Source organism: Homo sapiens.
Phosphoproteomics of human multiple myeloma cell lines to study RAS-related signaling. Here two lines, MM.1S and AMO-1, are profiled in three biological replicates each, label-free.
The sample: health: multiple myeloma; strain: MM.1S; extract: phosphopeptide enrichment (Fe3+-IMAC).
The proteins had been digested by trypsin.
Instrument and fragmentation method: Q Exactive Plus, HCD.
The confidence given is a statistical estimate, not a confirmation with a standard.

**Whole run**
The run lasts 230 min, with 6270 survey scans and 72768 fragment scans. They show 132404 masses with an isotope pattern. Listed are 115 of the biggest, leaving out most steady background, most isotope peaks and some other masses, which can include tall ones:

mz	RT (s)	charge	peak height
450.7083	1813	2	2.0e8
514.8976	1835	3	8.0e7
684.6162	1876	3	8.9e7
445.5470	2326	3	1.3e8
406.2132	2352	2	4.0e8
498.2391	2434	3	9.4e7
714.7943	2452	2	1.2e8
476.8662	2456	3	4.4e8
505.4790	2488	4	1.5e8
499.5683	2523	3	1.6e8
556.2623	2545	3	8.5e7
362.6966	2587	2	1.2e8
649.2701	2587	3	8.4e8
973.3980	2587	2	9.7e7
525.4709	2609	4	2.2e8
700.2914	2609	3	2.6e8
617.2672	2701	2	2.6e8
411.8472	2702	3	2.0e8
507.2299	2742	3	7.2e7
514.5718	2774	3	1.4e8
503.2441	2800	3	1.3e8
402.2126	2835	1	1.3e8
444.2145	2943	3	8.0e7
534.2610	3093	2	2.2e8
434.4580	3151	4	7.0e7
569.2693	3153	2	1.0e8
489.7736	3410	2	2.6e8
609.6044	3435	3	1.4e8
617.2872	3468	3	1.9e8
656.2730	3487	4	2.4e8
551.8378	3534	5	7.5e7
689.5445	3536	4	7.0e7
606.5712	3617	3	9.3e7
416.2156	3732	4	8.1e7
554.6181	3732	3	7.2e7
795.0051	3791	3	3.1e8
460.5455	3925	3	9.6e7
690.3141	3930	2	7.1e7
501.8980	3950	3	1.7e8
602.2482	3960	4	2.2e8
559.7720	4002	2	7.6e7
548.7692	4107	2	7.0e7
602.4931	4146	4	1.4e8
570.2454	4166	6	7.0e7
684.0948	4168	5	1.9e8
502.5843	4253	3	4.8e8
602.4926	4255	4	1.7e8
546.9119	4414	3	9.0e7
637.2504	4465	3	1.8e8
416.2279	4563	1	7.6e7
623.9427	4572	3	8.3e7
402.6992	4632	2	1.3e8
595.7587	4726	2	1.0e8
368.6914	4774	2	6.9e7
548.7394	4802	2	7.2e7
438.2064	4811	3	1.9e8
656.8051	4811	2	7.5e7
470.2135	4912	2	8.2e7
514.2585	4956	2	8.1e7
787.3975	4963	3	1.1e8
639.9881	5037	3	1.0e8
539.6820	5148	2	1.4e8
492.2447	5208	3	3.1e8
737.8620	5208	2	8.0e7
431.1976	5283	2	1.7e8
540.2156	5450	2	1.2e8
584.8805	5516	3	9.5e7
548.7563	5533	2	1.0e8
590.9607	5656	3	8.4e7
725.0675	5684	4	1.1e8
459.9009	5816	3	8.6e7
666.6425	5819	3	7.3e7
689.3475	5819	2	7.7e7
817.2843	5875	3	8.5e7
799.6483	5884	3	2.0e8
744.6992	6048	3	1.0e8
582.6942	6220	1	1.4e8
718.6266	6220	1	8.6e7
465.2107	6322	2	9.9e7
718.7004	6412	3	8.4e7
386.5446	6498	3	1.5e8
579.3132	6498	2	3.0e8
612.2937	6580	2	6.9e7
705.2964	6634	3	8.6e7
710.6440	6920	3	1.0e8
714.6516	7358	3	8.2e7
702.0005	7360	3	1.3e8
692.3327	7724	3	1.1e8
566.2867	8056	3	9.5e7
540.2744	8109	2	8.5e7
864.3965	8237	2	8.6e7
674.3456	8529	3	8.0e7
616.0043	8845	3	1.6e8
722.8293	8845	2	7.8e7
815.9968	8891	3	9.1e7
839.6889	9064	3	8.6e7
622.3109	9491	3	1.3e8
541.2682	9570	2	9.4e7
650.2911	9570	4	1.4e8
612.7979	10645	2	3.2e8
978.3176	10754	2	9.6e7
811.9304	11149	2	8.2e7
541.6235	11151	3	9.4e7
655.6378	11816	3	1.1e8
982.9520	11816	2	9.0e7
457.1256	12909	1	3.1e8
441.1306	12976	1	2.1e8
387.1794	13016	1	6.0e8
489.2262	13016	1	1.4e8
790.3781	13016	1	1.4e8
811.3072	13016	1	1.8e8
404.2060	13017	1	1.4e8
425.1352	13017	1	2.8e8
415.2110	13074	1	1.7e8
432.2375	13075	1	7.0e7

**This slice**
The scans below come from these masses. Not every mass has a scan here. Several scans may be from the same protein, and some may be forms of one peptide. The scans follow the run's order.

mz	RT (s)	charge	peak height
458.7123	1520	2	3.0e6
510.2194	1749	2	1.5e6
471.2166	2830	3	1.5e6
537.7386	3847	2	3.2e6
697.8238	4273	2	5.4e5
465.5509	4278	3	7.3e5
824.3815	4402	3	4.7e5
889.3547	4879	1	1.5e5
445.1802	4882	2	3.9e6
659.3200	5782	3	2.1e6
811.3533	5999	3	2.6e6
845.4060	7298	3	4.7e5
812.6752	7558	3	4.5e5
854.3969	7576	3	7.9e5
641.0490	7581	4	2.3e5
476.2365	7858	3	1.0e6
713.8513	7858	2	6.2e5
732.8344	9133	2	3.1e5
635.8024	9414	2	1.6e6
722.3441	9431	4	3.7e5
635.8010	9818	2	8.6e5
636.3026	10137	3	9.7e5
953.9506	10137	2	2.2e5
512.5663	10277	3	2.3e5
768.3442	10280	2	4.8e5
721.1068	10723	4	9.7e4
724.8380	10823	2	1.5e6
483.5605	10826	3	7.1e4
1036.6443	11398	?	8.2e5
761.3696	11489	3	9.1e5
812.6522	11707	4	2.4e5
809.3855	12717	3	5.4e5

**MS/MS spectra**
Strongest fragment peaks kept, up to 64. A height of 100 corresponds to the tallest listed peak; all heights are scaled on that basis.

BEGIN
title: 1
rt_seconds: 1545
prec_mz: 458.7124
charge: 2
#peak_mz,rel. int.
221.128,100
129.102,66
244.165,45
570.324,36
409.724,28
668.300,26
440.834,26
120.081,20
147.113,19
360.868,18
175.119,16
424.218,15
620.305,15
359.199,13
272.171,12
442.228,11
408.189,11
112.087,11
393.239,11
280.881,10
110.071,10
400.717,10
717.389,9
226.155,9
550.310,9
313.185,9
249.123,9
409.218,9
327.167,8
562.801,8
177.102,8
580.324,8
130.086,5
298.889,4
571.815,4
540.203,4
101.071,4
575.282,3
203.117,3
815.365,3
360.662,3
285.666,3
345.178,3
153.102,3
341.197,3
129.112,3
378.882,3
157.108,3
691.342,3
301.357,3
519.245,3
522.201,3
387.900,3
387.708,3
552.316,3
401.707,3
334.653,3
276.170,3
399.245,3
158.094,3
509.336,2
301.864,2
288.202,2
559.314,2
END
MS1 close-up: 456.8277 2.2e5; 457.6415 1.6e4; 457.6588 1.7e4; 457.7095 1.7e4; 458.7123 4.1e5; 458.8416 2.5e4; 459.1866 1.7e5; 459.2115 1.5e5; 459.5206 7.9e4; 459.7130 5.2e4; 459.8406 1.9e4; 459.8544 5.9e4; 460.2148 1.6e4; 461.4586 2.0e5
Explained peaks: 147.113 (y1 +K), 244.165 (y2 +P), 540.203 (y4 +ES[+79.9663]), 668.300 (y5 +K), 334.653 (y5(2+)), 815.365 (y6 +F), 408.189 (y6(2+)), 249.123 (b2 +TF), 129.102 (y1-H2O), 130.086 (y1-NH3), 226.155 (y2-H2O), 313.185 (y3-H3PO4), 442.228 (y4-H3PO4), 522.201 (y4-H2O), 570.324 (y5-H3PO4), 285.666 (y5-H3PO4(2+)), 717.389 (y6-H3PO4), 359.199 (y6-H3PO4(2+)), 575.282 (b5-H3PO4), 221.128 (a2), 409.724 (prec-H3PO4(2+)), 276.170 (FK internal), 120.081 (F immonium)
What it could be:
  TFKES[+79.9663]PK: 99%
Source protein: Proliferation marker protein Ki-67 (MKI67, P46013)

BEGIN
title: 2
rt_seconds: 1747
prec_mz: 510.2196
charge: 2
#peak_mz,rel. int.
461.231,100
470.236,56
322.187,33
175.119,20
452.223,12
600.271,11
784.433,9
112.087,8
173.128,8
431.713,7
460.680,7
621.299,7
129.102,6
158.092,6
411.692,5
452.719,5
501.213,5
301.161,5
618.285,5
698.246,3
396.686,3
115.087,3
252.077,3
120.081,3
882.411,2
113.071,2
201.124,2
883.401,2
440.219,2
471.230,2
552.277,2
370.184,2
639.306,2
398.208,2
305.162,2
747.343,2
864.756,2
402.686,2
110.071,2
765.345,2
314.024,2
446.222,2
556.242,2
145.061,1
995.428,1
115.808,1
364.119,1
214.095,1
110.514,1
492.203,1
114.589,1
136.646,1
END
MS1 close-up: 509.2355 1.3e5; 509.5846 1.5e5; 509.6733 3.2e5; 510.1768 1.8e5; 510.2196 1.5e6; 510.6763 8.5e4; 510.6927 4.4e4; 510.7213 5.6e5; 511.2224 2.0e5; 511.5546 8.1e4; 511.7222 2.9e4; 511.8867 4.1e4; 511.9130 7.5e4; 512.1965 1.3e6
Explained peaks: 175.119 (y1 +R), 322.187 (y2 +F), 552.277 (y4 +TE), 145.061 (b2 +SG), 301.161 (b3 +R), 698.246 (b6 +S[+79.9663]TE), 158.092 (y1-NH3), 305.162 (y2-NH3), 621.299 (y5-H3PO4), 370.184 (b4-H3PO4), 471.230 (b5-H3PO4), 600.271 (b6-H3PO4), 747.343 (b7-H3PO4), 461.231 (prec-H3PO4(2+)), 501.213 (prec-H2O(2+)), 112.087 (R-NH3 immonium), 120.081 (F immonium)
What it could be:
  SGRS[+79.9663]TEFR: 85%
  S[+79.9663]GRSTEFR: 15%
Source protein: Proliferation marker protein Ki-67 (MKI67, P46013)

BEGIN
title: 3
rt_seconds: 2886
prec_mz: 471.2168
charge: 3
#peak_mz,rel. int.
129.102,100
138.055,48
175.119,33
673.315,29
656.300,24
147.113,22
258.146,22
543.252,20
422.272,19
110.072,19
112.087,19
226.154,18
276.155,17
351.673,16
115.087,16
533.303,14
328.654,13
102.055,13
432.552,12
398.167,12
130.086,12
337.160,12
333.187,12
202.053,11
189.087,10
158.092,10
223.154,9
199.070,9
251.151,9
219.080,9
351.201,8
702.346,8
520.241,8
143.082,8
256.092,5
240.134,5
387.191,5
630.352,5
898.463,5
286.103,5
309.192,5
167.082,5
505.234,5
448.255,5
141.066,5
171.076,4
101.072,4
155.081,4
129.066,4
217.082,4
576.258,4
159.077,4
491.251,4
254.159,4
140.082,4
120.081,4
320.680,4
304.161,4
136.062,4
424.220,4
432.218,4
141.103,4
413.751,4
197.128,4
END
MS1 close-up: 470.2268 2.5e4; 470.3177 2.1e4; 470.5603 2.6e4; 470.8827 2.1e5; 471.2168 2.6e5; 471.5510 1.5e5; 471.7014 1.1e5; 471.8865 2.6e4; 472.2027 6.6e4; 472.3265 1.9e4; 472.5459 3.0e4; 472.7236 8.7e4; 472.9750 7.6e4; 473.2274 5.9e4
Explained peaks: 147.113 (y1 +K), 276.155 (y2 +E), 576.258 (y6), 673.315 (y7 +P), 337.160 (y7(2+)), 898.463 (y9 +PK), 219.080 (b2 +AM[+15.9949]), 129.102 (y1-H2O), 130.086 (y1-NH3), 258.146 (y2-H2O), 491.251 (y10-H3PO4(2+)), 155.081 (b2-CH4SO), 320.680 (b6-H3PO4(2+)), 398.167 (PAGGD internal), 102.055 (E immonium)
What it could be:
  AM[+15.9949]LT[+79.9663]PKPAGGDEK with an M+1 precursor: 99%
Source protein: Proliferation marker protein Ki-67 (MKI67, P46013)

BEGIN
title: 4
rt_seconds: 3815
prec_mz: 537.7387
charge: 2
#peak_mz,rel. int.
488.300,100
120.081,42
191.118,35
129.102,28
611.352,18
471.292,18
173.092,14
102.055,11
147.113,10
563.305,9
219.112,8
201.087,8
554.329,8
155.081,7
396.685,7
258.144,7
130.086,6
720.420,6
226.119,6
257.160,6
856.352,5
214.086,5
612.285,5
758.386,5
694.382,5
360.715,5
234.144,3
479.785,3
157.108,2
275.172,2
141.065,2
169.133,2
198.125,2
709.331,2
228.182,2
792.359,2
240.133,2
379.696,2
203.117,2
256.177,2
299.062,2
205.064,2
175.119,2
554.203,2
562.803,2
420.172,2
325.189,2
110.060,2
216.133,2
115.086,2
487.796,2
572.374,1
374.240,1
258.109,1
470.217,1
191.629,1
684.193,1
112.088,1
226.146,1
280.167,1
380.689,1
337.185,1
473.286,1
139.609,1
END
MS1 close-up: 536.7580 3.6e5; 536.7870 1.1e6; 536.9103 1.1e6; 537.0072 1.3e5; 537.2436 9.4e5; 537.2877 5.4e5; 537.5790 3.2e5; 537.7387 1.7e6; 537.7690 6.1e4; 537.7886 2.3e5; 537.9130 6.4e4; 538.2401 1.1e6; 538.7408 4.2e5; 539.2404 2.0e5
Explained peaks: 147.113 (y1 +K), 275.172 (y2 +Q), 374.240 (y3 +V), 471.292 (y4 +P), 709.331 (y6 +GT[+79.9663]), 856.352 (y7 +M[+15.9949]), 219.112 (b2 +AF), 129.102 (y1-H2O), 130.086 (y1-NH3), 257.160 (y2-H2O), 258.144 (y2-NH3), 554.329 (y5-H3PO4), 611.352 (y6-H3PO4), 758.386 (y7-H3PO4), 379.696 (y7-H3PO4(2+)), 420.172 (y7-NH3(2+)), 191.118 (a2), 325.189 (PVQ internal), 120.081 (F immonium)
What it could be:
  AFM[+15.9949]GT[+79.9663]PVQK: 99%
Source protein: Proliferation marker protein Ki-67 (MKI67, P46013)

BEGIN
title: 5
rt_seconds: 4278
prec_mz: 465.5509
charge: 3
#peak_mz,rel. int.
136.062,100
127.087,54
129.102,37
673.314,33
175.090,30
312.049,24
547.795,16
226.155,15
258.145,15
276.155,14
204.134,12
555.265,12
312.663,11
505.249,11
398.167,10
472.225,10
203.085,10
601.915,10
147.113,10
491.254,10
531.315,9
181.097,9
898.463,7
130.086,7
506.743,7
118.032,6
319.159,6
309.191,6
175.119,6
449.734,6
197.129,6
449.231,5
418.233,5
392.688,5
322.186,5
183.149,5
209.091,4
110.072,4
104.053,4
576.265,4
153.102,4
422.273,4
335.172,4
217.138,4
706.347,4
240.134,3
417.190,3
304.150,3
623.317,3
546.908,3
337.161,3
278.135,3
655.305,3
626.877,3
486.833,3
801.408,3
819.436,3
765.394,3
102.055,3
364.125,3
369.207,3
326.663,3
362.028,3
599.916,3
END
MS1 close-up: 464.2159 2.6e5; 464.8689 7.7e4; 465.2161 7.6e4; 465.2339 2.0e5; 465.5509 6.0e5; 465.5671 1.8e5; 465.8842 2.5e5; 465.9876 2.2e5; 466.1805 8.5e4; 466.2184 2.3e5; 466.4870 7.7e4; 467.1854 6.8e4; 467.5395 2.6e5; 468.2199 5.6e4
Explained peaks: 147.113 (y1 +K), 276.155 (y2 +E), 576.265 (y6), 673.314 (y7 +P), 337.161 (y7(2+)), 801.408 (y8 +K), 898.463 (y9 +P), 449.734 (y9(2+)), 203.085 (b2 +AM), 129.102 (y1-H2O), 130.086 (y1-NH3), 258.145 (y2-H2O), 655.305 (y7-H2O), 491.254 (y10-H3PO4(2+)), 547.795 (y11-H3PO4(2+)), 175.090 (a2), 398.167 (PAGGD internal), 102.055 (E immonium), 104.053 (M immonium)
What it could be:
  AMLT[+79.9663]PKPAGGDEK: 99%
Source protein: Proliferation marker protein Ki-67 (MKI67, P46013)

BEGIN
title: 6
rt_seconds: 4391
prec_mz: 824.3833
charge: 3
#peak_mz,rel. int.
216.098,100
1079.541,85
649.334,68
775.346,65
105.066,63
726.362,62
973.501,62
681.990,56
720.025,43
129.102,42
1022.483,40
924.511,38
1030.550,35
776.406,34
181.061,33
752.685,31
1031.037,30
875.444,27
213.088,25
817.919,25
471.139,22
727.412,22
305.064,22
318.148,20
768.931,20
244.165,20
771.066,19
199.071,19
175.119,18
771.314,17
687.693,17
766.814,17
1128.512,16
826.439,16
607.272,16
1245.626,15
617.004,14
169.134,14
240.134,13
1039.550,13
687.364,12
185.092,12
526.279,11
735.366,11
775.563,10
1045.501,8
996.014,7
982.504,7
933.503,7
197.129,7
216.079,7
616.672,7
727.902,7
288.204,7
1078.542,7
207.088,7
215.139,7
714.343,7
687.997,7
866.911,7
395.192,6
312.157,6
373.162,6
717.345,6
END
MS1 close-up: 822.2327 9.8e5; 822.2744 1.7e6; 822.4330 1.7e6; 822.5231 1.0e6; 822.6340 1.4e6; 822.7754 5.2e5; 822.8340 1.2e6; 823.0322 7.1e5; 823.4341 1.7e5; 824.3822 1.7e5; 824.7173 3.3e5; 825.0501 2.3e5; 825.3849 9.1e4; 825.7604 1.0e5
Explained peaks: 175.119 (y1 +R), 288.204 (y2 +L), 826.439 (y6), 526.279 (y8(2+) +PQ), 776.406 (y13(2+)), 866.911 (y14(2+) +T[+79.9663]), 1022.483 (y17(2+) +PVD), 1128.512 (y19(2+) +PD), 752.685 (y19(3+)), 216.098 (b2 +SQ), 727.412 (y13-H3PO4(2+)), 817.919 (y14-H3PO4(2+)), 875.444 (y15-H3PO4(2+)), 973.501 (y17-H3PO4(2+)), 1079.541 (y19-H3PO4(2+)), 199.071 (b2-NH3), 607.272 (b6-NH3), 312.157 (DPV internal)
What it could be:
  SQPDPVDT[+79.9663]PTSSKPQSKRS[+79.9663]LR: 30%
  SQPDPVDT[+79.9663]PTSSKPQS[+79.9663]KRSLR: 20%
  SQPDPVDT[+79.9663]PTSS[+79.9663]KPQSKRSLR: 15%
  SQPDPVDT[+79.9663]PTS[+79.9663]SKPQSKRSLR: 10%
Source protein: Proliferation marker protein Ki-67 (MKI67, P46013), if the peptide is right

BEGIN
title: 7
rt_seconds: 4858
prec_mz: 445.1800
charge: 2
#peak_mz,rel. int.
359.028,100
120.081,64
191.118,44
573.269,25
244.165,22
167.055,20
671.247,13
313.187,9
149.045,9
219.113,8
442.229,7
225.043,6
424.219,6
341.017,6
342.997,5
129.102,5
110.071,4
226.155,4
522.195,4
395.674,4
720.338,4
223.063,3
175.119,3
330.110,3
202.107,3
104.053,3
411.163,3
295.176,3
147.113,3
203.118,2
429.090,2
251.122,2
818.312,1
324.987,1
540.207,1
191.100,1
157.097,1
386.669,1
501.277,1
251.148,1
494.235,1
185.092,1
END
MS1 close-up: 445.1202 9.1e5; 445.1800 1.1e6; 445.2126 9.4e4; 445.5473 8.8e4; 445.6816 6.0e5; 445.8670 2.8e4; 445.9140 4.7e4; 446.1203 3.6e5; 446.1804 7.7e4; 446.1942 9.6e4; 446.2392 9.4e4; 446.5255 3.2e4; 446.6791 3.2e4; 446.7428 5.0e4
Explained peaks: 147.113 (y1 +K), 244.165 (y2 +P), 411.163 (y3 +S[+79.9663]), 540.207 (y4 +E), 671.247 (y5 +M), 818.312 (y6 +F), 219.113 (b2 +AF), 129.102 (y1-H2O), 226.155 (y2-H2O), 313.187 (y3-H3PO4), 442.229 (y4-H3PO4), 522.195 (y4-H2O), 573.269 (y5-H3PO4), 720.338 (y6-H3PO4), 191.118 (a2), 104.053 (M immonium), 120.081 (F immonium)
What it could be:
  AFMES[+79.9663]PK: 99%
Source protein: Proliferation marker protein Ki-67 (MKI67, P46013)

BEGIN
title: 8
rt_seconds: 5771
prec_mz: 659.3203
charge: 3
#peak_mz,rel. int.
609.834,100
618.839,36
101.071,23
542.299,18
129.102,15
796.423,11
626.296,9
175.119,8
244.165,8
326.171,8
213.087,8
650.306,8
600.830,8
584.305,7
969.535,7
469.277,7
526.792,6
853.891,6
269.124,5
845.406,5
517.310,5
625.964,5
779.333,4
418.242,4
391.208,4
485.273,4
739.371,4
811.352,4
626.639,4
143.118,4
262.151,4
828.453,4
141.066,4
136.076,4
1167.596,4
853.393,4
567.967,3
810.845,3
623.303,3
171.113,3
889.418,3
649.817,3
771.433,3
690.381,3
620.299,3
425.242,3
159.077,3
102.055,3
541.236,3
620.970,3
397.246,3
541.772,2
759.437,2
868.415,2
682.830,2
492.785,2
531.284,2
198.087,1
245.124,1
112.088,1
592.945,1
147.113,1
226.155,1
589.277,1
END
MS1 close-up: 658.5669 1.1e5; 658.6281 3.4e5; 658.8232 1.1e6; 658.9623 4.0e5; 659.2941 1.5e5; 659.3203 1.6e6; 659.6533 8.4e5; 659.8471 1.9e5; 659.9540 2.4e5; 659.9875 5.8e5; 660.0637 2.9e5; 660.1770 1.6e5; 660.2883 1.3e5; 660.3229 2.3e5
Explained peaks: 147.113 (y1 +K), 244.165 (y2 +P), 469.277 (y4 +PQ), 771.433 (y7 +SSK), 969.535 (y9 +PT), 485.273 (y9(2+)), 682.830 (y12(2+) +VDT[+79.9663]), 739.371 (y13(2+) +L), 845.406 (y15(2+) +PD), 159.077 (b2 +AS), 129.102 (y1-H2O), 226.155 (y2-H2O), 526.792 (y10-H3PO4(2+)), 1167.596 (y11-H3PO4), 584.305 (y11-H3PO4(2+)), 690.381 (y13-H3PO4(2+)), 796.423 (y15-H3PO4(2+)), 141.066 (b2-H2O), 269.124 (b3-H2O), 101.071 (Q immonium)
What it could be:
  ASQPDLVDT[+79.9663]PTSSKPQPK: 99%
Source protein: Proliferation marker protein Ki-67 (MKI67, P46013)

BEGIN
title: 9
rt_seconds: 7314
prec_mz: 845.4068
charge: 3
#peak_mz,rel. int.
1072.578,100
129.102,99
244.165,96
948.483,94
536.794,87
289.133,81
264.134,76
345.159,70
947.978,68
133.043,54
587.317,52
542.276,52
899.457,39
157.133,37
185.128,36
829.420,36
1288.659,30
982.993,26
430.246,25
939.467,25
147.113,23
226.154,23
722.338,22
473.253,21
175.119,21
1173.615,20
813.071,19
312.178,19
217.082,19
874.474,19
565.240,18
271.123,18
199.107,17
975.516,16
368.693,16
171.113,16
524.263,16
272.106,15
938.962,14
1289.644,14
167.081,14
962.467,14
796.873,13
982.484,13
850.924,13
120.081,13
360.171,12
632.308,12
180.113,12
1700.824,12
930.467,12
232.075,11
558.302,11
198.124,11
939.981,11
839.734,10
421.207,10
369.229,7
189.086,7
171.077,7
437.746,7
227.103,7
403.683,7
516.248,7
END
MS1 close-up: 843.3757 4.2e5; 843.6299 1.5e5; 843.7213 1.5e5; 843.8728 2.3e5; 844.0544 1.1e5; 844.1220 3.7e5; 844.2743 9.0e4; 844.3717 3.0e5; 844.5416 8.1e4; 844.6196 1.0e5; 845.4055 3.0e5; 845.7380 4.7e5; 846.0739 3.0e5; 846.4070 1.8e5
Explained peaks: 147.113 (y1 +K), 244.165 (y2 +P), 430.246 (y3 +W), 558.302 (y4 +Q), 874.474 (y7 +STK), 437.746 (y7(2+)), 975.516 (y8 +T), 1072.578 (y9 +P), 536.794 (y9(2+)), 1173.615 (y10 +T), 587.317 (y10(2+)), 1288.659 (y11 +D), 1700.824 (y15), 850.924 (y15(2+)), 899.457 (y16(2+) +P), 947.978 (y17(2+) +P), 185.128 (b2 +IA), 345.159 (b3 +C[+57.0215]), 473.253 (b4 +K), 129.102 (y1-H2O), 226.154 (y2-H2O), 938.962 (y17-H2O(2+)), 939.467 (y17-NH3(2+)), 982.484 (y18-H3PO4(2+)), 542.276 (b5-H3PO4), 368.693 (b7-H3PO4(2+)), 962.467 (b9-H3PO4), 565.240 (b10-H2O(2+)), 632.308 (b12-H3PO4(2+)), 157.133 (a2), 839.734 (prec-NH3(3+)), 171.077 (TS-H2O internal), 171.113 (TP-CO internal), 189.086 (TS internal), 199.107 (TP internal), 217.082 (ES internal), 227.103 (PE internal), 232.075 (AC[+57.0215] internal), 289.133 (C[+57.0215]K internal), 360.171 (AC[+57.0215]K internal), 421.207 (PPPE internal), 133.043 (C(cam) immonium), 948.483 (y17(2+) iso1), 982.993 (y18-H3PO4(2+) iso1)
What it could be:
  IAC[+57.0215]KS[+79.9663]PPPESVDTPTSTKQWPK: 99%
Source protein: Proliferation marker protein Ki-67 (MKI67, P46013)

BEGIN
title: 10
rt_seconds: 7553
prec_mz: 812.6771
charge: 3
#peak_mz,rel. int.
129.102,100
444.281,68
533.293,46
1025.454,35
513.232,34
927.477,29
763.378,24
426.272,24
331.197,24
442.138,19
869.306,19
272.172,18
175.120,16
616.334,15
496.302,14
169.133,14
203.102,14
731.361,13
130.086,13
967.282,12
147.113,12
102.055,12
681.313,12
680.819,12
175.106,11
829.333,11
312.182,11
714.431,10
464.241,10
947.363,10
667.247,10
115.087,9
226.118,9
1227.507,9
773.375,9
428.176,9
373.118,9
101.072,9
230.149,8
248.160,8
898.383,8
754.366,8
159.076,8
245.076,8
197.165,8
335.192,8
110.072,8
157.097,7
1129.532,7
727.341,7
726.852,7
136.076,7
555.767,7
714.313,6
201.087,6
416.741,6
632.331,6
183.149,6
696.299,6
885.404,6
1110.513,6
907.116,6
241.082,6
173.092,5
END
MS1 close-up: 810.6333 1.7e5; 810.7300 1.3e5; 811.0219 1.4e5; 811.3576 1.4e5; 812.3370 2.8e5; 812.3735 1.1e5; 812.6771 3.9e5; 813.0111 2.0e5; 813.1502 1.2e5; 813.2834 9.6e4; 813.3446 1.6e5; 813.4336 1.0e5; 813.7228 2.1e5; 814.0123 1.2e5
Explained peaks: 147.113 (y1 +K), 248.160 (y2 +T), 335.192 (y3 +S), 533.293 (y5 +PT), 714.313 (y6 +T[+79.9663]), 829.333 (y7 +D), 1025.454 (y9 +PV), 513.232 (y9(2+)), 1227.507 (y11 +SD), 203.102 (b2 +TT), 331.197 (b3 +K), 444.281 (b4 +I), 129.102 (y1-H2O), 130.086 (y1-NH3), 230.149 (y2-H2O), 616.334 (y6-H3PO4), 696.299 (y6-H2O), 731.361 (y7-H3PO4), 927.477 (y9-H3PO4), 464.241 (y9-H3PO4(2+)), 1129.532 (y11-H3PO4), 157.097 (b3-H2O(2+)), 426.272 (b4-H2O), 885.404 (b8-H3PO4), 555.767 (b10-H3PO4(2+)), 175.106 (a2), 226.118 (PQ internal), 373.118 (PC[+57.0215]D internal), 428.176 (PQSD internal), 101.072 (Q immonium)
What it could be:
  TTKIPC[+57.0215]DS[+79.9663]PQSDPVDT[+79.9663]PTSTK with an M+1 precursor: 98%
Source protein: Proliferation marker protein Ki-67 (MKI67, P46013)

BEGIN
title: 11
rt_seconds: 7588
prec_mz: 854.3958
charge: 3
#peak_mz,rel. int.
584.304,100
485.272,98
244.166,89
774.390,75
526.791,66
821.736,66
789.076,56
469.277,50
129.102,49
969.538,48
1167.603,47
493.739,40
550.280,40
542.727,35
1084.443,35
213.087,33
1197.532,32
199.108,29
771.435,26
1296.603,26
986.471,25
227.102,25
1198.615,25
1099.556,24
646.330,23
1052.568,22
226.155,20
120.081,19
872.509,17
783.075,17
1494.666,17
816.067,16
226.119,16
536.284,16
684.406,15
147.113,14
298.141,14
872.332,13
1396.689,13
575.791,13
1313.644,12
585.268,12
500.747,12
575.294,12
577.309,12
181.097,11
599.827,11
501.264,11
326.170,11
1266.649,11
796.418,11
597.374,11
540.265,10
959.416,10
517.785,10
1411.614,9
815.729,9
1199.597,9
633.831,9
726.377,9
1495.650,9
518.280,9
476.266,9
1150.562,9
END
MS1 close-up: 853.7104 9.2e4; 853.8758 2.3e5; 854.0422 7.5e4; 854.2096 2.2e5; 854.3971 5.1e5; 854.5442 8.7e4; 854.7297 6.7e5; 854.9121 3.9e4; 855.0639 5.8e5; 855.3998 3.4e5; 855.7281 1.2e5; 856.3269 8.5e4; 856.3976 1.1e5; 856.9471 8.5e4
Relative to scan 8, the neutral mass is about 585.23 Da heavier. Shared peaks include that scan's y1, y2, y4, y7, y9 and y9(2+).
Explained peaks: 147.113 (y1 +K), 244.166 (y2 +P), 469.277 (y4 +PQ), 597.374 (y5 +K), 684.406 (y6 +S), 771.435 (y7 +S), 969.538 (y9 +PT), 485.272 (y9(2+)), 1150.562 (y10 +T[+79.9663]), 577.309 (b5), 1084.443 (b9), 542.727 (b9(2+)), 1197.532 (b10 +L), 1296.603 (b11 +V), 1411.614 (b12 +D), 129.102 (y1-H2O), 226.155 (y2-H2O), 476.266 (y9-H2O(2+)), 1052.568 (y10-H3PO4), 526.791 (y10-H3PO4(2+)), 1167.603 (y11-H3PO4), 584.304 (y11-H3PO4(2+)), 633.831 (y12-H3PO4(2+)), 796.418 (y15-H3PO4(2+)), 646.330 (b6-H3PO4), 774.390 (b7-H3PO4), 986.471 (b9-H3PO4), 493.739 (b9-H3PO4(2+)), 1099.556 (b10-H3PO4), 550.280 (b10-H3PO4(2+)), 1198.615 (b11-H3PO4), 1313.644 (b12-H3PO4), 1494.666 (b13-H3PO4), 821.736 (prec-H3PO4(3+)), 181.097 (PT-H2O internal), 199.108 (PT internal), 213.087 (PD internal), 226.119 (QP internal), 326.170 (PDL internal), 501.264 (PTSSK internal), 540.265 (PDLVD internal)
What it could be:
  VSYRAS[+79.9663]QPDLVDT[+79.9663]PTSSKPQPK: 90%
  VS[+79.9663]YRASQPDLVDT[+79.9663]PTSSKPQPK: 5%
Source protein: Proliferation marker protein Ki-67 (MKI67, P46013)

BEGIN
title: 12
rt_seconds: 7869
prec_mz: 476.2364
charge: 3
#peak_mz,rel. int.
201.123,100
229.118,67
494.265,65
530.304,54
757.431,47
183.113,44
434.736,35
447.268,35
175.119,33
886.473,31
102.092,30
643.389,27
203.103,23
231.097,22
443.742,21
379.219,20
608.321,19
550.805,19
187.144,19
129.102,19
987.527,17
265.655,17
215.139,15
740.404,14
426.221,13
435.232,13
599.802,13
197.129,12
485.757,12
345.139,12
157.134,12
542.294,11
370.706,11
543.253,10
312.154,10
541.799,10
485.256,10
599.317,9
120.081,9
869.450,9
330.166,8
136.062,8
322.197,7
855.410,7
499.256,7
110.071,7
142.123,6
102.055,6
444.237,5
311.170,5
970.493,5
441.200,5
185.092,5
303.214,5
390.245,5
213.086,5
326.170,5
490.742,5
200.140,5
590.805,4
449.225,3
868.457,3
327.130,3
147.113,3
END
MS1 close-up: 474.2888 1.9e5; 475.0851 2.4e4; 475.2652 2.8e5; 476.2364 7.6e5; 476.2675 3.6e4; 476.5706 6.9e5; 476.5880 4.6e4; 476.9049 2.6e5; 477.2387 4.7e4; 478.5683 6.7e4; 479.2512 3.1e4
Explained peaks: 175.119 (y1 +R), 303.214 (y2 +K), 390.245 (y3 +S), 447.268 (y4 +G), 855.410 (y7 +NLT[+79.9663]), 543.253 (y9(2+) +TE), 229.118 (b2 +LD), 530.304 (y5-H3PO4), 265.655 (y5-H3PO4(2+)), 643.389 (y6-H3PO4), 322.197 (y6-H3PO4(2+)), 757.431 (y7-H3PO4), 379.219 (y7-H3PO4(2+)), 886.473 (y8-H3PO4), 443.742 (y8-H3PO4(2+)), 987.527 (y9-H3PO4), 494.265 (y9-H3PO4(2+)), 550.805 (y10-H3PO4(2+)), 608.321 (y11-H3PO4(2+)), 201.123 (a2), 187.144 (LT-CO internal), 197.129 (LT-H2O internal), 203.103 (TE-CO internal), 213.086 (TE-H2O internal), 215.139 (LT internal), 231.097 (TE internal), 312.154 (DLT-H2O internal), 327.130 (TEN-H2O internal), 330.166 (DLT internal), 345.139 (TEN internal), 102.055 (E immonium)
What it could be:
  LDLTENLT[+79.9663]GSKR: 99%
Source protein: Proliferation marker protein Ki-67 (MKI67, P46013)

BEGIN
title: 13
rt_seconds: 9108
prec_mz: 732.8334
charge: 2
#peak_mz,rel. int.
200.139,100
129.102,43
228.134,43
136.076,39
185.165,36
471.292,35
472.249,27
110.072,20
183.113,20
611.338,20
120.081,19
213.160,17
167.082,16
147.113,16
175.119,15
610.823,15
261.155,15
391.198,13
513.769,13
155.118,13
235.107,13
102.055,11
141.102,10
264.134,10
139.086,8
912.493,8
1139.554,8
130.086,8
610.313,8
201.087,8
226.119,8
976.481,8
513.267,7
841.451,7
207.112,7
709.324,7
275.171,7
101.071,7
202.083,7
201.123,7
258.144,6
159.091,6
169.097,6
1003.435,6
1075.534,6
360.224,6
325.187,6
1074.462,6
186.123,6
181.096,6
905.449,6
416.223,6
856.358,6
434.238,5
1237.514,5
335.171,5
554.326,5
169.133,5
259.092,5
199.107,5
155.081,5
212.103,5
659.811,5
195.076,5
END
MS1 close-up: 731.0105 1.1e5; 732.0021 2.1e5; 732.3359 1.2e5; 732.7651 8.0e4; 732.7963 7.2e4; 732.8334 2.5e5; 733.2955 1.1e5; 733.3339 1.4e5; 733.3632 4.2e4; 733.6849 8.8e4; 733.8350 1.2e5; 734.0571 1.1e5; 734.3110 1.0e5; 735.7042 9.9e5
Compared with scan 4, the neutral mass is about 390.19 Da heavier. Shared peaks include that scan's y1, y2, y4, y6 and y7.
Explained peaks: 147.113 (y1 +K), 275.171 (y2 +Q), 471.292 (y4 +PV), 709.324 (y6 +GT[+79.9663]), 856.358 (y7 +M[+15.9949]), 1003.435 (y8 +F), 1074.462 (y9 +A), 1237.514 (y10 +Y), 228.134 (b2 +NI), 391.198 (b3 +Y), 129.102 (y1-H2O), 130.086 (y1-NH3), 258.144 (y2-NH3), 554.326 (y5-H3PO4), 905.449 (y8-H3PO4), 976.481 (y9-H3PO4), 1139.554 (y10-H3PO4), 200.139 (a2), 207.112 (YA-CO internal), 235.107 (YA internal), 325.187 (PVQ internal), 101.071 (Q immonium), 120.081 (F immonium), 136.076 (Y immonium)
What it could be:
  NIYAFM[+15.9949]GT[+79.9663]PVQK: 99%
Source protein: Proliferation marker protein Ki-67 (MKI67, P46013)

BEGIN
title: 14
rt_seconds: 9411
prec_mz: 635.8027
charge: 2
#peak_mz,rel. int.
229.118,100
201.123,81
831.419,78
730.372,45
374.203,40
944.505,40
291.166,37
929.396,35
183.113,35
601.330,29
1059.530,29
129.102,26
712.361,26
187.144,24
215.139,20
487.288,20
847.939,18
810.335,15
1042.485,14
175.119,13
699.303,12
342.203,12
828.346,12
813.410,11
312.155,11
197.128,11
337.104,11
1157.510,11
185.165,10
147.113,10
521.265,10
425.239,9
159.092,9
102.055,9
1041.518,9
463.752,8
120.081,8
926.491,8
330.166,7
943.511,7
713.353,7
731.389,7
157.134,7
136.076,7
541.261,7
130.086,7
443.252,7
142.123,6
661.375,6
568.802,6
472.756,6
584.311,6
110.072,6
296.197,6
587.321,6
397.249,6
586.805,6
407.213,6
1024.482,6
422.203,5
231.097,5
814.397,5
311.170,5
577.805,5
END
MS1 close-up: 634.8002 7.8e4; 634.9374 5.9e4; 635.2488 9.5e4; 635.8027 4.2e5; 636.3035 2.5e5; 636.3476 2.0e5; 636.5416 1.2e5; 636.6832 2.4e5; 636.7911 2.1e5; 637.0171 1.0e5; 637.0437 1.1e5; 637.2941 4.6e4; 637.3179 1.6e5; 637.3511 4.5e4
Compared with scan 12, the neutral mass is about 156.10 Da lighter. Recurring here: scan 12's b2. Moved by the same mass: that scan's y2 to 147.113 (y1 here), y4 to 291.166 (y3 here), y7 to 699.303 (y6 here).
Explained peaks: 147.113 (y1 +K), 291.166 (y3 +GS), 699.303 (y6 +NLT[+79.9663]), 828.346 (y7 +E), 929.396 (y8 +T), 1042.485 (y9 +L), 1157.510 (y10 +D), 229.118 (b2 +LD), 342.203 (b3 +L), 443.252 (b4 +T), 129.102 (y1-H2O), 130.086 (y1-NH3), 374.203 (y4-H3PO4), 487.288 (y5-H3PO4), 601.330 (y6-H3PO4), 730.372 (y7-H3PO4), 810.335 (y7-H2O), 831.419 (y8-H3PO4), 944.505 (y9-H3PO4), 472.756 (y9-H3PO4(2+)), 1059.530 (y10-H3PO4), 425.239 (b4-H2O), 201.123 (a2), 586.805 (prec-H3PO4(2+)), 187.144 (LT-CO internal), 197.128 (LT-H2O internal), 215.139 (LT internal), 231.097 (TE internal), 312.155 (DLT-H2O internal), 330.166 (DLT internal), 102.055 (E immonium)
What it could be:
  LDLTENLT[+79.9663]GSK: 90%
  LDLTENLTGS[+79.9663]K: 10%
Source protein: Proliferation marker protein Ki-67 (MKI67, P46013)

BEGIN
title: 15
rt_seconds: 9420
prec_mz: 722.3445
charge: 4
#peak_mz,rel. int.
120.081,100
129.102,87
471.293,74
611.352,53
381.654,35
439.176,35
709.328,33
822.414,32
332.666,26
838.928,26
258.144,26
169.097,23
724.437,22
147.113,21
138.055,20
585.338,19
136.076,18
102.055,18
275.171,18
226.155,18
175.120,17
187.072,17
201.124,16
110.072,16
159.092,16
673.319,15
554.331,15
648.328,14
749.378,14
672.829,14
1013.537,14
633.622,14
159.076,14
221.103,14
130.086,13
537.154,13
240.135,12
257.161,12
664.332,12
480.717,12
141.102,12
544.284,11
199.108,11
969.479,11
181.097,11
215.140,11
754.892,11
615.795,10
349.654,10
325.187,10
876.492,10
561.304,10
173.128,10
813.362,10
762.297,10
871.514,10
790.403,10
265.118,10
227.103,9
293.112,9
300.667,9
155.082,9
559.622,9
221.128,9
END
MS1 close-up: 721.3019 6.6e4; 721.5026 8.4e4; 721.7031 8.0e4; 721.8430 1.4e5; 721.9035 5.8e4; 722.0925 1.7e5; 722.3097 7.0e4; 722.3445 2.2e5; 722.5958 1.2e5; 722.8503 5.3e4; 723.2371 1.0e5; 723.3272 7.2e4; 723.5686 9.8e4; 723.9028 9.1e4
Explained peaks: 147.113 (y1 +K), 275.171 (y2 +Q), 471.293 (y4 +PV), 709.328 (y6 +GT[+79.9663]), 822.414 (y7 +L), 969.479 (y8 +F), 537.154 (b4), 762.297 (b6 +PK), 381.654 (b6(2+)), 129.102 (y1-H2O), 130.086 (y1-NH3), 257.161 (y2-H2O), 258.144 (y2-NH3), 554.331 (y5-H3PO4), 611.352 (y6-H3PO4), 724.437 (y7-H3PO4), 871.514 (y8-H3PO4), 155.082 (b2-CH4SO), 439.176 (b4-H3PO4), 664.332 (b6-H3PO4), 332.666 (b6-H3PO4(2+)), 141.102 (PA-CO internal), 159.076 (GE-CO internal), 169.097 (PA internal), 187.072 (GE internal), 226.155 (PK internal), 325.187 (PVQ internal), 102.055 (E immonium), 110.072 (H immonium), 120.081 (F immonium)
What it could be:
  AM[+15.9949]HT[+79.9663]PKPAVGEEKDINTFLGT[+79.9663]PVQK with an M+2 precursor: 80%
  AM[+15.9949]HT[+79.9663]PKPAVGEEKDIN[+0.9840]TFLGT[+79.9663]PVQK with an M+1 precursor: 5%
Source protein: Proliferation marker protein Ki-67 (MKI67, P46013)

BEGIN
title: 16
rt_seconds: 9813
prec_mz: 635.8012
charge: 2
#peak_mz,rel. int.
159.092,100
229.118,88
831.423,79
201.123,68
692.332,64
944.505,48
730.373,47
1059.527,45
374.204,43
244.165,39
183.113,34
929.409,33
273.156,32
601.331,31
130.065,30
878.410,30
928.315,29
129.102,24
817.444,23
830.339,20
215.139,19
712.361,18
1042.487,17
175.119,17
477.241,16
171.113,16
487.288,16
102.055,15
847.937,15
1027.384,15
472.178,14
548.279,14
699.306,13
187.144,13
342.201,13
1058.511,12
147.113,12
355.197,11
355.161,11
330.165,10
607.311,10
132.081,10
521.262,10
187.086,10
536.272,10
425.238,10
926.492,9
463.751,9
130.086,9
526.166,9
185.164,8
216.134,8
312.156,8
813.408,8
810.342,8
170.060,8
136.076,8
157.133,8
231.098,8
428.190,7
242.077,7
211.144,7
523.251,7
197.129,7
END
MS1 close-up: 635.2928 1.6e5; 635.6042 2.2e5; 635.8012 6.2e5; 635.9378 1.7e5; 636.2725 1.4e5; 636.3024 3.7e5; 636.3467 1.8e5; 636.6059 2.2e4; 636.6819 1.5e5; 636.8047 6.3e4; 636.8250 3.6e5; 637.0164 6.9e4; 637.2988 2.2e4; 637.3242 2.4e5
The same precursor as scan 14, but 7 min later. A modification may sit on another residue here, which would move the fragments between the two sites. The peaks in common include that scan's b2, b3, y1, y6, y8 and y9.
Explained peaks: 147.113 (y1 +K), 472.178 (y4 +TGS[+79.9663]), 699.306 (y6 +NL), 929.409 (y8 +TE), 1042.487 (y9 +L), 229.118 (b2 +LD), 342.201 (b3 +L), 129.102 (y1-H2O), 130.086 (y1-NH3), 216.134 (y2-H3PO4), 273.156 (y3-H3PO4), 374.204 (y4-H3PO4), 487.288 (y5-H3PO4), 601.331 (y6-H3PO4), 730.373 (y7-H3PO4), 810.342 (y7-H2O), 831.423 (y8-H3PO4), 944.505 (y9-H3PO4), 1059.527 (y10-H3PO4), 425.238 (b4-H2O), 201.123 (a2), 187.144 (LT-CO internal), 197.129 (LT-H2O internal), 215.139 (LT internal), 231.098 (TE internal), 312.156 (DLT-H2O internal), 330.165 (DLT internal), 102.055 (E immonium)
What it could be:
  LDLTENLTGS[+79.9663]K: 95%
Source protein: Proliferation marker protein Ki-67 (MKI67, P46013)

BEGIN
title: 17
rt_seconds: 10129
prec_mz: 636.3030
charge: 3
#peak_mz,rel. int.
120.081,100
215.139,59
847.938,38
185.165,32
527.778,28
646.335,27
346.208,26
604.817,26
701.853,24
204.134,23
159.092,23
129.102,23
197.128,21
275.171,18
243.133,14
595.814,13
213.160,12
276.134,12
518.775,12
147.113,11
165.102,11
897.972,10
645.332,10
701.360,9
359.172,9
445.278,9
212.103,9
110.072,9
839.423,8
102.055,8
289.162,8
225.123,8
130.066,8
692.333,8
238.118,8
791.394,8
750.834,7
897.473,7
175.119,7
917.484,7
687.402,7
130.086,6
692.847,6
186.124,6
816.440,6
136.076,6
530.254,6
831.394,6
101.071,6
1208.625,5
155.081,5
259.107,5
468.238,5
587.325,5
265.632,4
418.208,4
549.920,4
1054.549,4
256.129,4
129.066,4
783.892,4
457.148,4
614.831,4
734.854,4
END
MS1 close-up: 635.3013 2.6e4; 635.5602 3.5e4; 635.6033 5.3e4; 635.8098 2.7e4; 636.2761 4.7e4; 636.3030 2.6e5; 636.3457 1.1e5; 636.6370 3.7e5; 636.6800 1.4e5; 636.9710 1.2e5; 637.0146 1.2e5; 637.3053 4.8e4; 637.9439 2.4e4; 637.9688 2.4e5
Explained peaks: 147.113 (y1 +K), 204.134 (y2 +G), 275.171 (y3 +A), 346.208 (y4 +A), 445.278 (y5 +V), 687.402 (y7 +EL), 816.440 (y8 +E), 917.484 (y9 +T), 1054.549 (y10 +H), 527.778 (y10(2+)), 1208.625 (y12 +PG), 604.817 (y12(2+)), 243.133 (b2 +EL), 129.102 (y1-H2O), 130.086 (y1-NH3), 186.124 (y2-H2O), 518.775 (y10-H2O(2+)), 595.814 (y12-H2O(2+)), 646.335 (y13-H3PO4(2+)), 750.834 (y14-NH3(2+)), 783.892 (y15-H3PO4(2+)), 225.123 (b2-H2O), 102.055 (a1), 215.139 (a2), 129.066 (AG internal), 155.081 (PG internal), 185.165 (LV-CO internal), 213.160 (LV internal), 276.134 (FQ internal), 457.148 (FQT[+79.9663] internal), 101.071 (Q immonium), 110.072 (H immonium), 120.081 (F immonium)
What it could be:
  ELFQT[+79.9663]PGHTEELVAAGK: 99%
Source protein: Proliferation marker protein Ki-67 (MKI67, P46013)

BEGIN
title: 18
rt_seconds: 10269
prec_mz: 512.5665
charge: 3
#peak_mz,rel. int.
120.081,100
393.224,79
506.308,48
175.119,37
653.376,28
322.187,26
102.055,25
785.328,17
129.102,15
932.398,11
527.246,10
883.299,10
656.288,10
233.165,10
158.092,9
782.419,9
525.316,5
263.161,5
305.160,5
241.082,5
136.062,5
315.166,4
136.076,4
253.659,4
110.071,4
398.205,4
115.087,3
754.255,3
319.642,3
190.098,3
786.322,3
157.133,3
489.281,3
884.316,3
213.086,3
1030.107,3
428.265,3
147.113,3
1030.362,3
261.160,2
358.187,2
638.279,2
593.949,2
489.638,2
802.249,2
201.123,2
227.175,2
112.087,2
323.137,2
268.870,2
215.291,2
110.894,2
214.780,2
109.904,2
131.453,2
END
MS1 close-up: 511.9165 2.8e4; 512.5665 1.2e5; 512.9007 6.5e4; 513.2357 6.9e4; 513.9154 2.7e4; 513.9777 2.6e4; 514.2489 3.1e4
Explained peaks: 175.119 (y1 +R), 322.187 (y2 +F), 393.224 (y3 +A), 506.308 (y4 +L), 253.659 (y4(2+)), 653.376 (y5 +F), 782.419 (y6 +E), 315.166 (b3 +KAD), 883.299 (b7), 158.092 (y1-NH3), 305.160 (y2-NH3), 489.281 (y4-NH3), 398.205 (b4-H3PO4), 527.246 (b5-H3PO4), 656.288 (b6-H3PO4), 785.328 (b7-H3PO4), 932.398 (b8-H3PO4), 233.165 (FL-CO internal), 261.160 (FL internal), 102.055 (E immonium), 112.087 (R-NH3 immonium), 120.081 (F immonium)
What it could be:
  KADT[+79.9663]EEEFLAFR: 99%
Source protein: Proliferation marker protein Ki-67 (MKI67, P46013)

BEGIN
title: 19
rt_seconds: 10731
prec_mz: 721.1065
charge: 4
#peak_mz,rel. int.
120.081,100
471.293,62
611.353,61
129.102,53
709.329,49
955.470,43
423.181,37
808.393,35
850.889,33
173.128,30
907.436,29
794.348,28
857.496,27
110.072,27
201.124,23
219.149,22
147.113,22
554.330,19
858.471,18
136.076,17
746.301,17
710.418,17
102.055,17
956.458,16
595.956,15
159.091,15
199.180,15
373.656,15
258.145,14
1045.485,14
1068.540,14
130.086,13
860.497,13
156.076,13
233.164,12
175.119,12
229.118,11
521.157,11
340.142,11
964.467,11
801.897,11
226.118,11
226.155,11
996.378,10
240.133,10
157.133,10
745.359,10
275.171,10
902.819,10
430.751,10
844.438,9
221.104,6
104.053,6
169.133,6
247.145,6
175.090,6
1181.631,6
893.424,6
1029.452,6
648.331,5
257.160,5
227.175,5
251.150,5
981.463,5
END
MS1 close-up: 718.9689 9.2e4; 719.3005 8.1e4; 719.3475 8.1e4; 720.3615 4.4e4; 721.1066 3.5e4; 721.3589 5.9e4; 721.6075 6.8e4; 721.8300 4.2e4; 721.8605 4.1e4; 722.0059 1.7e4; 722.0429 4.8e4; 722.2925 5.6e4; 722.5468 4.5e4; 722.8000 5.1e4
Explained peaks: 147.113 (y1 +K), 275.171 (y2 +Q), 471.293 (y4 +PV), 709.329 (y6 +GT[+79.9663]), 808.393 (y7 +V), 955.470 (y8 +F), 1068.540 (y9 +I), 1181.631 (y10 +I), 340.142 (b3 +AMH), 521.157 (b4 +T[+79.9663]), 746.301 (b6 +PK), 373.656 (b6(2+)), 1029.452 (b9 +PSV), 794.348 (b14(2+)), 850.889 (b15(2+) +I), 907.436 (b16(2+) +I), 129.102 (y1-H2O), 130.086 (y1-NH3), 257.160 (y2-H2O), 258.145 (y2-NH3), 554.330 (y5-H3PO4), 611.353 (y6-H3PO4), 710.418 (y7-H3PO4), 857.496 (y8-H3PO4), 423.181 (b4-H3PO4), 648.331 (b6-H3PO4), 745.359 (b14-H3PO4(2+)), 801.897 (b15-H3PO4(2+)), 175.090 (a2), 199.180 (II-CO internal), 201.124 (DI-CO internal), 219.149 (FV-CO internal), 226.155 (PK internal), 227.175 (II internal), 229.118 (DI internal), 247.145 (FV internal), 102.055 (E immonium), 104.053 (M immonium), 110.072 (H immonium), 120.081 (F immonium)
What it could be:
  AMHT[+79.9663]PKPSVGEEKDIIIFVGT[+79.9663]PVQK: 99%
Source protein: Proliferation marker protein Ki-67 (MKI67, P46013)

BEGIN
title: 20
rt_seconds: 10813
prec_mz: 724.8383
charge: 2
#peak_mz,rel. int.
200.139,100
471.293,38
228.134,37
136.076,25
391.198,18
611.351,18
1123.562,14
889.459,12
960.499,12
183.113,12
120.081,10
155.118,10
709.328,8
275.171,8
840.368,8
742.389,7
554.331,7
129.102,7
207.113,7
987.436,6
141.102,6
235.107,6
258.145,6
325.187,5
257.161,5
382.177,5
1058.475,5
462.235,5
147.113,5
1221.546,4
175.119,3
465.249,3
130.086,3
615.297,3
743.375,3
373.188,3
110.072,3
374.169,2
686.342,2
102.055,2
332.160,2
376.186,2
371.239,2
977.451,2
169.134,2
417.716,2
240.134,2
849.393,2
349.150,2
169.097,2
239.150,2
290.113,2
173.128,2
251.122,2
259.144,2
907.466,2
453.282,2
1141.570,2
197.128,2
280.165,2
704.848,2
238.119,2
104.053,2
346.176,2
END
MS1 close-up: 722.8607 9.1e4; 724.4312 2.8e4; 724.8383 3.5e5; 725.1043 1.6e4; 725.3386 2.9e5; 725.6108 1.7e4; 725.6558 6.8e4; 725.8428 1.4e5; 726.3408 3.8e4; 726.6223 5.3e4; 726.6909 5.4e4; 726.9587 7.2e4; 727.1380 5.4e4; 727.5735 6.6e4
Relative to scan 13, this peptide measures about 15.99 Da lighter. The peaks in common include that scan's b2, b3, y1, y2, y4 and y6. Shifted by that mass: scan 13's y7 to 840.368, y8 to 987.436, y9 to 1058.475, y10 to 1221.546.
Explained peaks: 147.113 (y1 +K), 275.171 (y2 +Q), 471.293 (y4 +PV), 709.328 (y6 +GT[+79.9663]), 840.368 (y7 +M), 987.436 (y8 +F), 1058.475 (y9 +A), 1221.546 (y10 +Y), 228.134 (b2 +NI), 391.198 (b3 +Y), 462.235 (b4 +A), 129.102 (y1-H2O), 130.086 (y1-NH3), 257.161 (y2-H2O), 258.145 (y2-NH3), 453.282 (y4-H2O), 554.331 (y5-H3PO4), 611.351 (y6-H3PO4), 742.389 (y7-H3PO4), 889.459 (y8-H3PO4), 960.499 (y9-H3PO4), 1123.562 (y10-H3PO4), 373.188 (b3-H2O), 374.169 (b3-NH3), 977.451 (b9-H3PO4), 200.139 (a2), 169.134 (PV-CO internal), 197.128 (PV internal), 207.113 (YA-CO internal), 235.107 (YA internal), 325.187 (PVQ internal), 382.177 (YAF internal), 104.053 (M immonium), 120.081 (F immonium), 136.076 (Y immonium)
What it could be:
  NIYAFMGT[+79.9663]PVQK: 99%
Source protein: Proliferation marker protein Ki-67 (MKI67, P46013)

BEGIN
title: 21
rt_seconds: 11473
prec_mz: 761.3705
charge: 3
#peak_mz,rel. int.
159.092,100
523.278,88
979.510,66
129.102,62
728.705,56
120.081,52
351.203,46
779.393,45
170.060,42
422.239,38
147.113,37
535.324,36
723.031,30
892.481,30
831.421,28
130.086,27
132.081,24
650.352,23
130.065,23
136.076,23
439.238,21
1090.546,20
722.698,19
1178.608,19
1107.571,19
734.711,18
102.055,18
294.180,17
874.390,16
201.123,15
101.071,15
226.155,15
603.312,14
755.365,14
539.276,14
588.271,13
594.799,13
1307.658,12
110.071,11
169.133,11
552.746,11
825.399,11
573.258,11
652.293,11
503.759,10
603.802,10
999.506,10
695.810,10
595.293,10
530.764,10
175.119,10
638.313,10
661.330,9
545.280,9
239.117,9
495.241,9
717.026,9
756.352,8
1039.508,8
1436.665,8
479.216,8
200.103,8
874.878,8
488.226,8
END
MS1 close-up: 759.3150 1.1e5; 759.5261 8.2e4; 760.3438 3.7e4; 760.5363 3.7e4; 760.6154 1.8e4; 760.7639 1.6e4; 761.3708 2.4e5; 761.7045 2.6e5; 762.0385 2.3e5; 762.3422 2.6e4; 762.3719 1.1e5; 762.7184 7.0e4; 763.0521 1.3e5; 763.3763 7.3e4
Explained peaks: 147.113 (y1 +K), 294.180 (y2 +F), 351.203 (y3 +G), 422.239 (y4 +A), 535.324 (y5 +L), 650.352 (y6 +D), 779.393 (y7 +E), 892.481 (y8 +L), 979.510 (y9 +S), 1107.571 (y10 +Q), 1178.608 (y11 +A), 1307.658 (y12 +E), 831.421 (y15(2+) +PKE), 488.226 (b7(2+)), 552.746 (b8(2+) +E), 588.271 (b9(2+) +A), 652.293 (b10(2+) +Q), 695.810 (b11(2+) +S), 874.390 (b14(2+) +LED), 129.102 (y1-H2O), 130.086 (y1-NH3), 1090.546 (y10-NH3), 545.280 (y10-H2O(2+)), 999.506 (y18-H3PO4(2+)), 1039.508 (y18-H2O(2+)), 523.278 (b4-H3PO4), 439.238 (b7-H3PO4(2+)), 479.216 (b7-H2O(2+)), 503.759 (b8-H3PO4(2+)), 539.276 (b9-H3PO4(2+)), 603.312 (b10-H3PO4(2+)), 825.399 (b14-H3PO4(2+)), 728.705 (prec-H3PO4(3+)), 755.365 (prec-H2O(3+)), 200.103 (AQ internal), 201.123 (SL internal), 226.155 (PK internal), 101.071 (Q immonium), 102.055 (E immonium), 120.081 (F immonium), 159.092 (W immonium)
What it could be:
  WPRT[+79.9663]PKEEAQSLEDLAGFK: 99%
Source protein: Proliferation marker protein Ki-67 (MKI67, P46013)

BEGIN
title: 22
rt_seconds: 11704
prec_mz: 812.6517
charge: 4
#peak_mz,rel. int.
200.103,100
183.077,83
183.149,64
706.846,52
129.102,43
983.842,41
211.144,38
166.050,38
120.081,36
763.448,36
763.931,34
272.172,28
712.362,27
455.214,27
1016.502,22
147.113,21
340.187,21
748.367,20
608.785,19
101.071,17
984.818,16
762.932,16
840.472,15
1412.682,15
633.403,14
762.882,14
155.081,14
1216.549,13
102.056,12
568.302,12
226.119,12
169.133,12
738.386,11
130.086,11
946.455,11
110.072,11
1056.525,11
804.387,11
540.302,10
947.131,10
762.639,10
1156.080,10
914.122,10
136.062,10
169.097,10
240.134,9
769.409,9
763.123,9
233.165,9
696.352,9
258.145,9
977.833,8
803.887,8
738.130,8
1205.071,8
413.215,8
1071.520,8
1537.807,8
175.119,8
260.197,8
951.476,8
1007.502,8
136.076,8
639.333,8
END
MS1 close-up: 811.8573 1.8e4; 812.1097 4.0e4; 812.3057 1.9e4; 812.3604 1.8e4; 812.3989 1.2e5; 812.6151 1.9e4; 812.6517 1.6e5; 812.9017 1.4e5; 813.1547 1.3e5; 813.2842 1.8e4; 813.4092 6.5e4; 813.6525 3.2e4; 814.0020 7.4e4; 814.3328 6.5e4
Explained peaks: 147.113 (y1 +K), 413.215 (y3 +HE), 712.362 (y6 +PTT), 1056.525 (y9 +TDK), 1216.549 (y10 +C[+57.0215]), 608.785 (y10(2+)), 1412.682 (y12 +PV), 706.846 (y12(2+)), 1205.071 (y20(2+)), 946.455 (y24(3+)), 1016.502 (y26(3+) +PL), 200.103 (b2 +AQ), 129.102 (y1-H2O), 130.086 (y1-NH3), 258.145 (y2-H2O), 748.367 (y13-H3PO4(2+)), 1156.080 (y20-H3PO4(2+)), 183.077 (b2-NH3), 1007.502 (b18-NH3(2+)), 183.149 (PL-CO internal), 211.144 (PL internal), 226.119 (QP internal), 340.187 (PLE internal), 455.214 (PLED internal), 568.302 (PLEDL internal), 639.333 (PLEDLA internal), 101.071 (Q immonium), 102.056 (E immonium), 110.072 (H immonium), 120.081 (F immonium)
What it could be:
  AQPLEDLAGLKELFQT[+79.9663]PVC[+57.0215]TDKPTTHEK with an M+1 precursor: 90%
Source protein: Proliferation marker protein Ki-67 (MKI67, P46013)

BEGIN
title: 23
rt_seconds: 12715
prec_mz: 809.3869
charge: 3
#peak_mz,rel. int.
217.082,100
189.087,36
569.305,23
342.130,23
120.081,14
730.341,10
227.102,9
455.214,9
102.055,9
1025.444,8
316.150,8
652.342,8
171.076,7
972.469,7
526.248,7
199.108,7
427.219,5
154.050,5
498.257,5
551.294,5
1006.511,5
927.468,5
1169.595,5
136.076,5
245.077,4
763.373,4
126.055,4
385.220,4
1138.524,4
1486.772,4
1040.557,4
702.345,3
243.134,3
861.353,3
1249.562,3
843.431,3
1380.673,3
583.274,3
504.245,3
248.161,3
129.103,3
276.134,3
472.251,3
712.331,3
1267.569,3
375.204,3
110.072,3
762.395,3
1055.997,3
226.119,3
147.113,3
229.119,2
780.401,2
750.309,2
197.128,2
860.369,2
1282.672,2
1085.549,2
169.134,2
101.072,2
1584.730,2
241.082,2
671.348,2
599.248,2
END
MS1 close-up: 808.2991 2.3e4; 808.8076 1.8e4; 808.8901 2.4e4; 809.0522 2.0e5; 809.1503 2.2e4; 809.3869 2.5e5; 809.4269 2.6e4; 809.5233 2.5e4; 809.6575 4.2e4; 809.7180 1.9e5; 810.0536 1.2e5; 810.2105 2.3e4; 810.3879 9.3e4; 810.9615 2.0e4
Explained peaks: 147.113 (y1 +K), 248.161 (y2 +T), 385.220 (y3 +H), 472.251 (y4 +S), 569.305 (y5 +P), 1025.444 (y8 +FQT[+79.9663]), 1138.524 (y9 +L), 1267.569 (y10 +E), 217.082 (b2 +SE), 316.150 (b3 +V), 129.103 (y1-H2O), 551.294 (y5-H2O), 652.342 (y6-H3PO4), 780.401 (y7-H3PO4), 860.369 (y7-H2O), 861.353 (y7-NH3), 927.468 (y8-H3PO4), 1040.557 (y9-H3PO4), 1169.595 (y10-H3PO4), 1249.562 (y10-H2O), 1282.672 (y11-H3PO4), 1486.772 (y13-H3PO4), 1006.511 (y18-H3PO4(2+)), 189.087 (a2), 169.134 (VP-CO internal), 197.128 (VP internal), 199.108 (PE-CO internal), 227.102 (PE internal), 229.119 (EV internal), 243.134 (IE internal), 245.077 (ED internal), 276.134 (FQ internal), 342.130 (PED internal), 455.214 (EVPE internal), 526.248 (PEDLA internal), 583.274 (PEDLAG internal), 101.072 (Q immonium), 102.055 (E immonium), 110.072 (H immonium), 120.081 (F immonium)
What it could be:
  SEVPEDLAGFIELFQT[+79.9663]PSHTK with an M+1 precursor: 99%
Source protein: Proliferation marker protein Ki-67 (MKI67, P46013)

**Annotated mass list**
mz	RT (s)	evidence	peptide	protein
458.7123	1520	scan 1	TFKES[+79.9663]PK	MKI67
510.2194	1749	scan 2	SGRS[+79.9663]TEFR (site uncertain)	MKI67
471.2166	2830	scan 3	AM[+15.9949]LT[+79.9663]PKPAGGDEK with an M+1 precursor	MKI67
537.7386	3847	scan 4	AFM[+15.9949]GT[+79.9663]PVQK	MKI67
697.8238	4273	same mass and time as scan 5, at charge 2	AMLT[+79.9663]PKPAGGDEK	MKI67
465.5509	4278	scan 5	AMLT[+79.9663]PKPAGGDEK	MKI67
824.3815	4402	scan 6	SQPDPVDT[+79.9663]PTSSKPQSKRS[+79.9663]LR (only a guess)	MKI67, if the peptide is right
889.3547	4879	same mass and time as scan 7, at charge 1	AFMES[+79.9663]PK	MKI67
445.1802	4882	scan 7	AFMES[+79.9663]PK	MKI67
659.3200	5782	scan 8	ASQPDLVDT[+79.9663]PTSSKPQPK	MKI67
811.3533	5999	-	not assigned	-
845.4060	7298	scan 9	IAC[+57.0215]KS[+79.9663]PPPESVDTPTSTKQWPK	MKI67
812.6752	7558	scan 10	TTKIPC[+57.0215]DS[+79.9663]PQSDPVDT[+79.9663]PTSTK with an M+1 precursor	MKI67
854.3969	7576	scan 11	VSYRAS[+79.9663]QPDLVDT[+79.9663]PTSSKPQPK (site uncertain)	MKI67
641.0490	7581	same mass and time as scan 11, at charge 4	VSYRAS[+79.9663]QPDLVDT[+79.9663]PTSSKPQPK (site uncertain)	MKI67
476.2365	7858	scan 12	LDLTENLT[+79.9663]GSKR	MKI67
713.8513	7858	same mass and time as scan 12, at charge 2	LDLTENLT[+79.9663]GSKR	MKI67
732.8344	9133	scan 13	NIYAFM[+15.9949]GT[+79.9663]PVQK	MKI67
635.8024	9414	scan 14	LDLTENLT[+79.9663]GSK (site uncertain)	MKI67
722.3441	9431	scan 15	AM[+15.9949]HT[+79.9663]PKPAVGEEKDINTFLGT[+79.9663]PVQK with an M+2 precursor (uncertain)	MKI67
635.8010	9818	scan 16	LDLTENLTGS[+79.9663]K	MKI67
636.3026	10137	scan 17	ELFQT[+79.9663]PGHTEELVAAGK	MKI67
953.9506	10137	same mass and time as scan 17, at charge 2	ELFQT[+79.9663]PGHTEELVAAGK	MKI67
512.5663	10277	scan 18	KADT[+79.9663]EEEFLAFR	MKI67
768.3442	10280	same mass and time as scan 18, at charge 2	KADT[+79.9663]EEEFLAFR	MKI67
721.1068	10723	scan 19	AMHT[+79.9663]PKPSVGEEKDIIIFVGT[+79.9663]PVQK	MKI67
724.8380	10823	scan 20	NIYAFMGT[+79.9663]PVQK	MKI67
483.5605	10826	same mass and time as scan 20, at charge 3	NIYAFMGT[+79.9663]PVQK	MKI67
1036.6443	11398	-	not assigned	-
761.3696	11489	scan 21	WPRT[+79.9663]PKEEAQSLEDLAGFK	MKI67
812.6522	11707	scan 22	AQPLEDLAGLKELFQT[+79.9663]PVC[+57.0215]TDKPTTHEK with an M+1 precursor	MKI67
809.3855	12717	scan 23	SEVPEDLAGFIELFQT[+79.9663]PSHTK with an M+1 precursor	MKI67

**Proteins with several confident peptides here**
- Scans 1, 2, 3, 4, 5, 7, 8, 9, 10, 11, 12, 13, 14, 15, 16, 17, 18, 19, 20, 21, 22 and 23: 19 peptides of Proliferation marker protein Ki-67 (MKI67, P46013). These scans cover residues 875-882, 1067-1073, 1088-1106, 1127-1148, 1173-1185, 1189-1197, 1229-1266, 1295-1331, 1461-1488, 1550-1561, 1675-1681, 1704-1724, 1735-1756, 1761-1772 and 1781-1805 of its 3256 residues. Scan 6 may belong here too.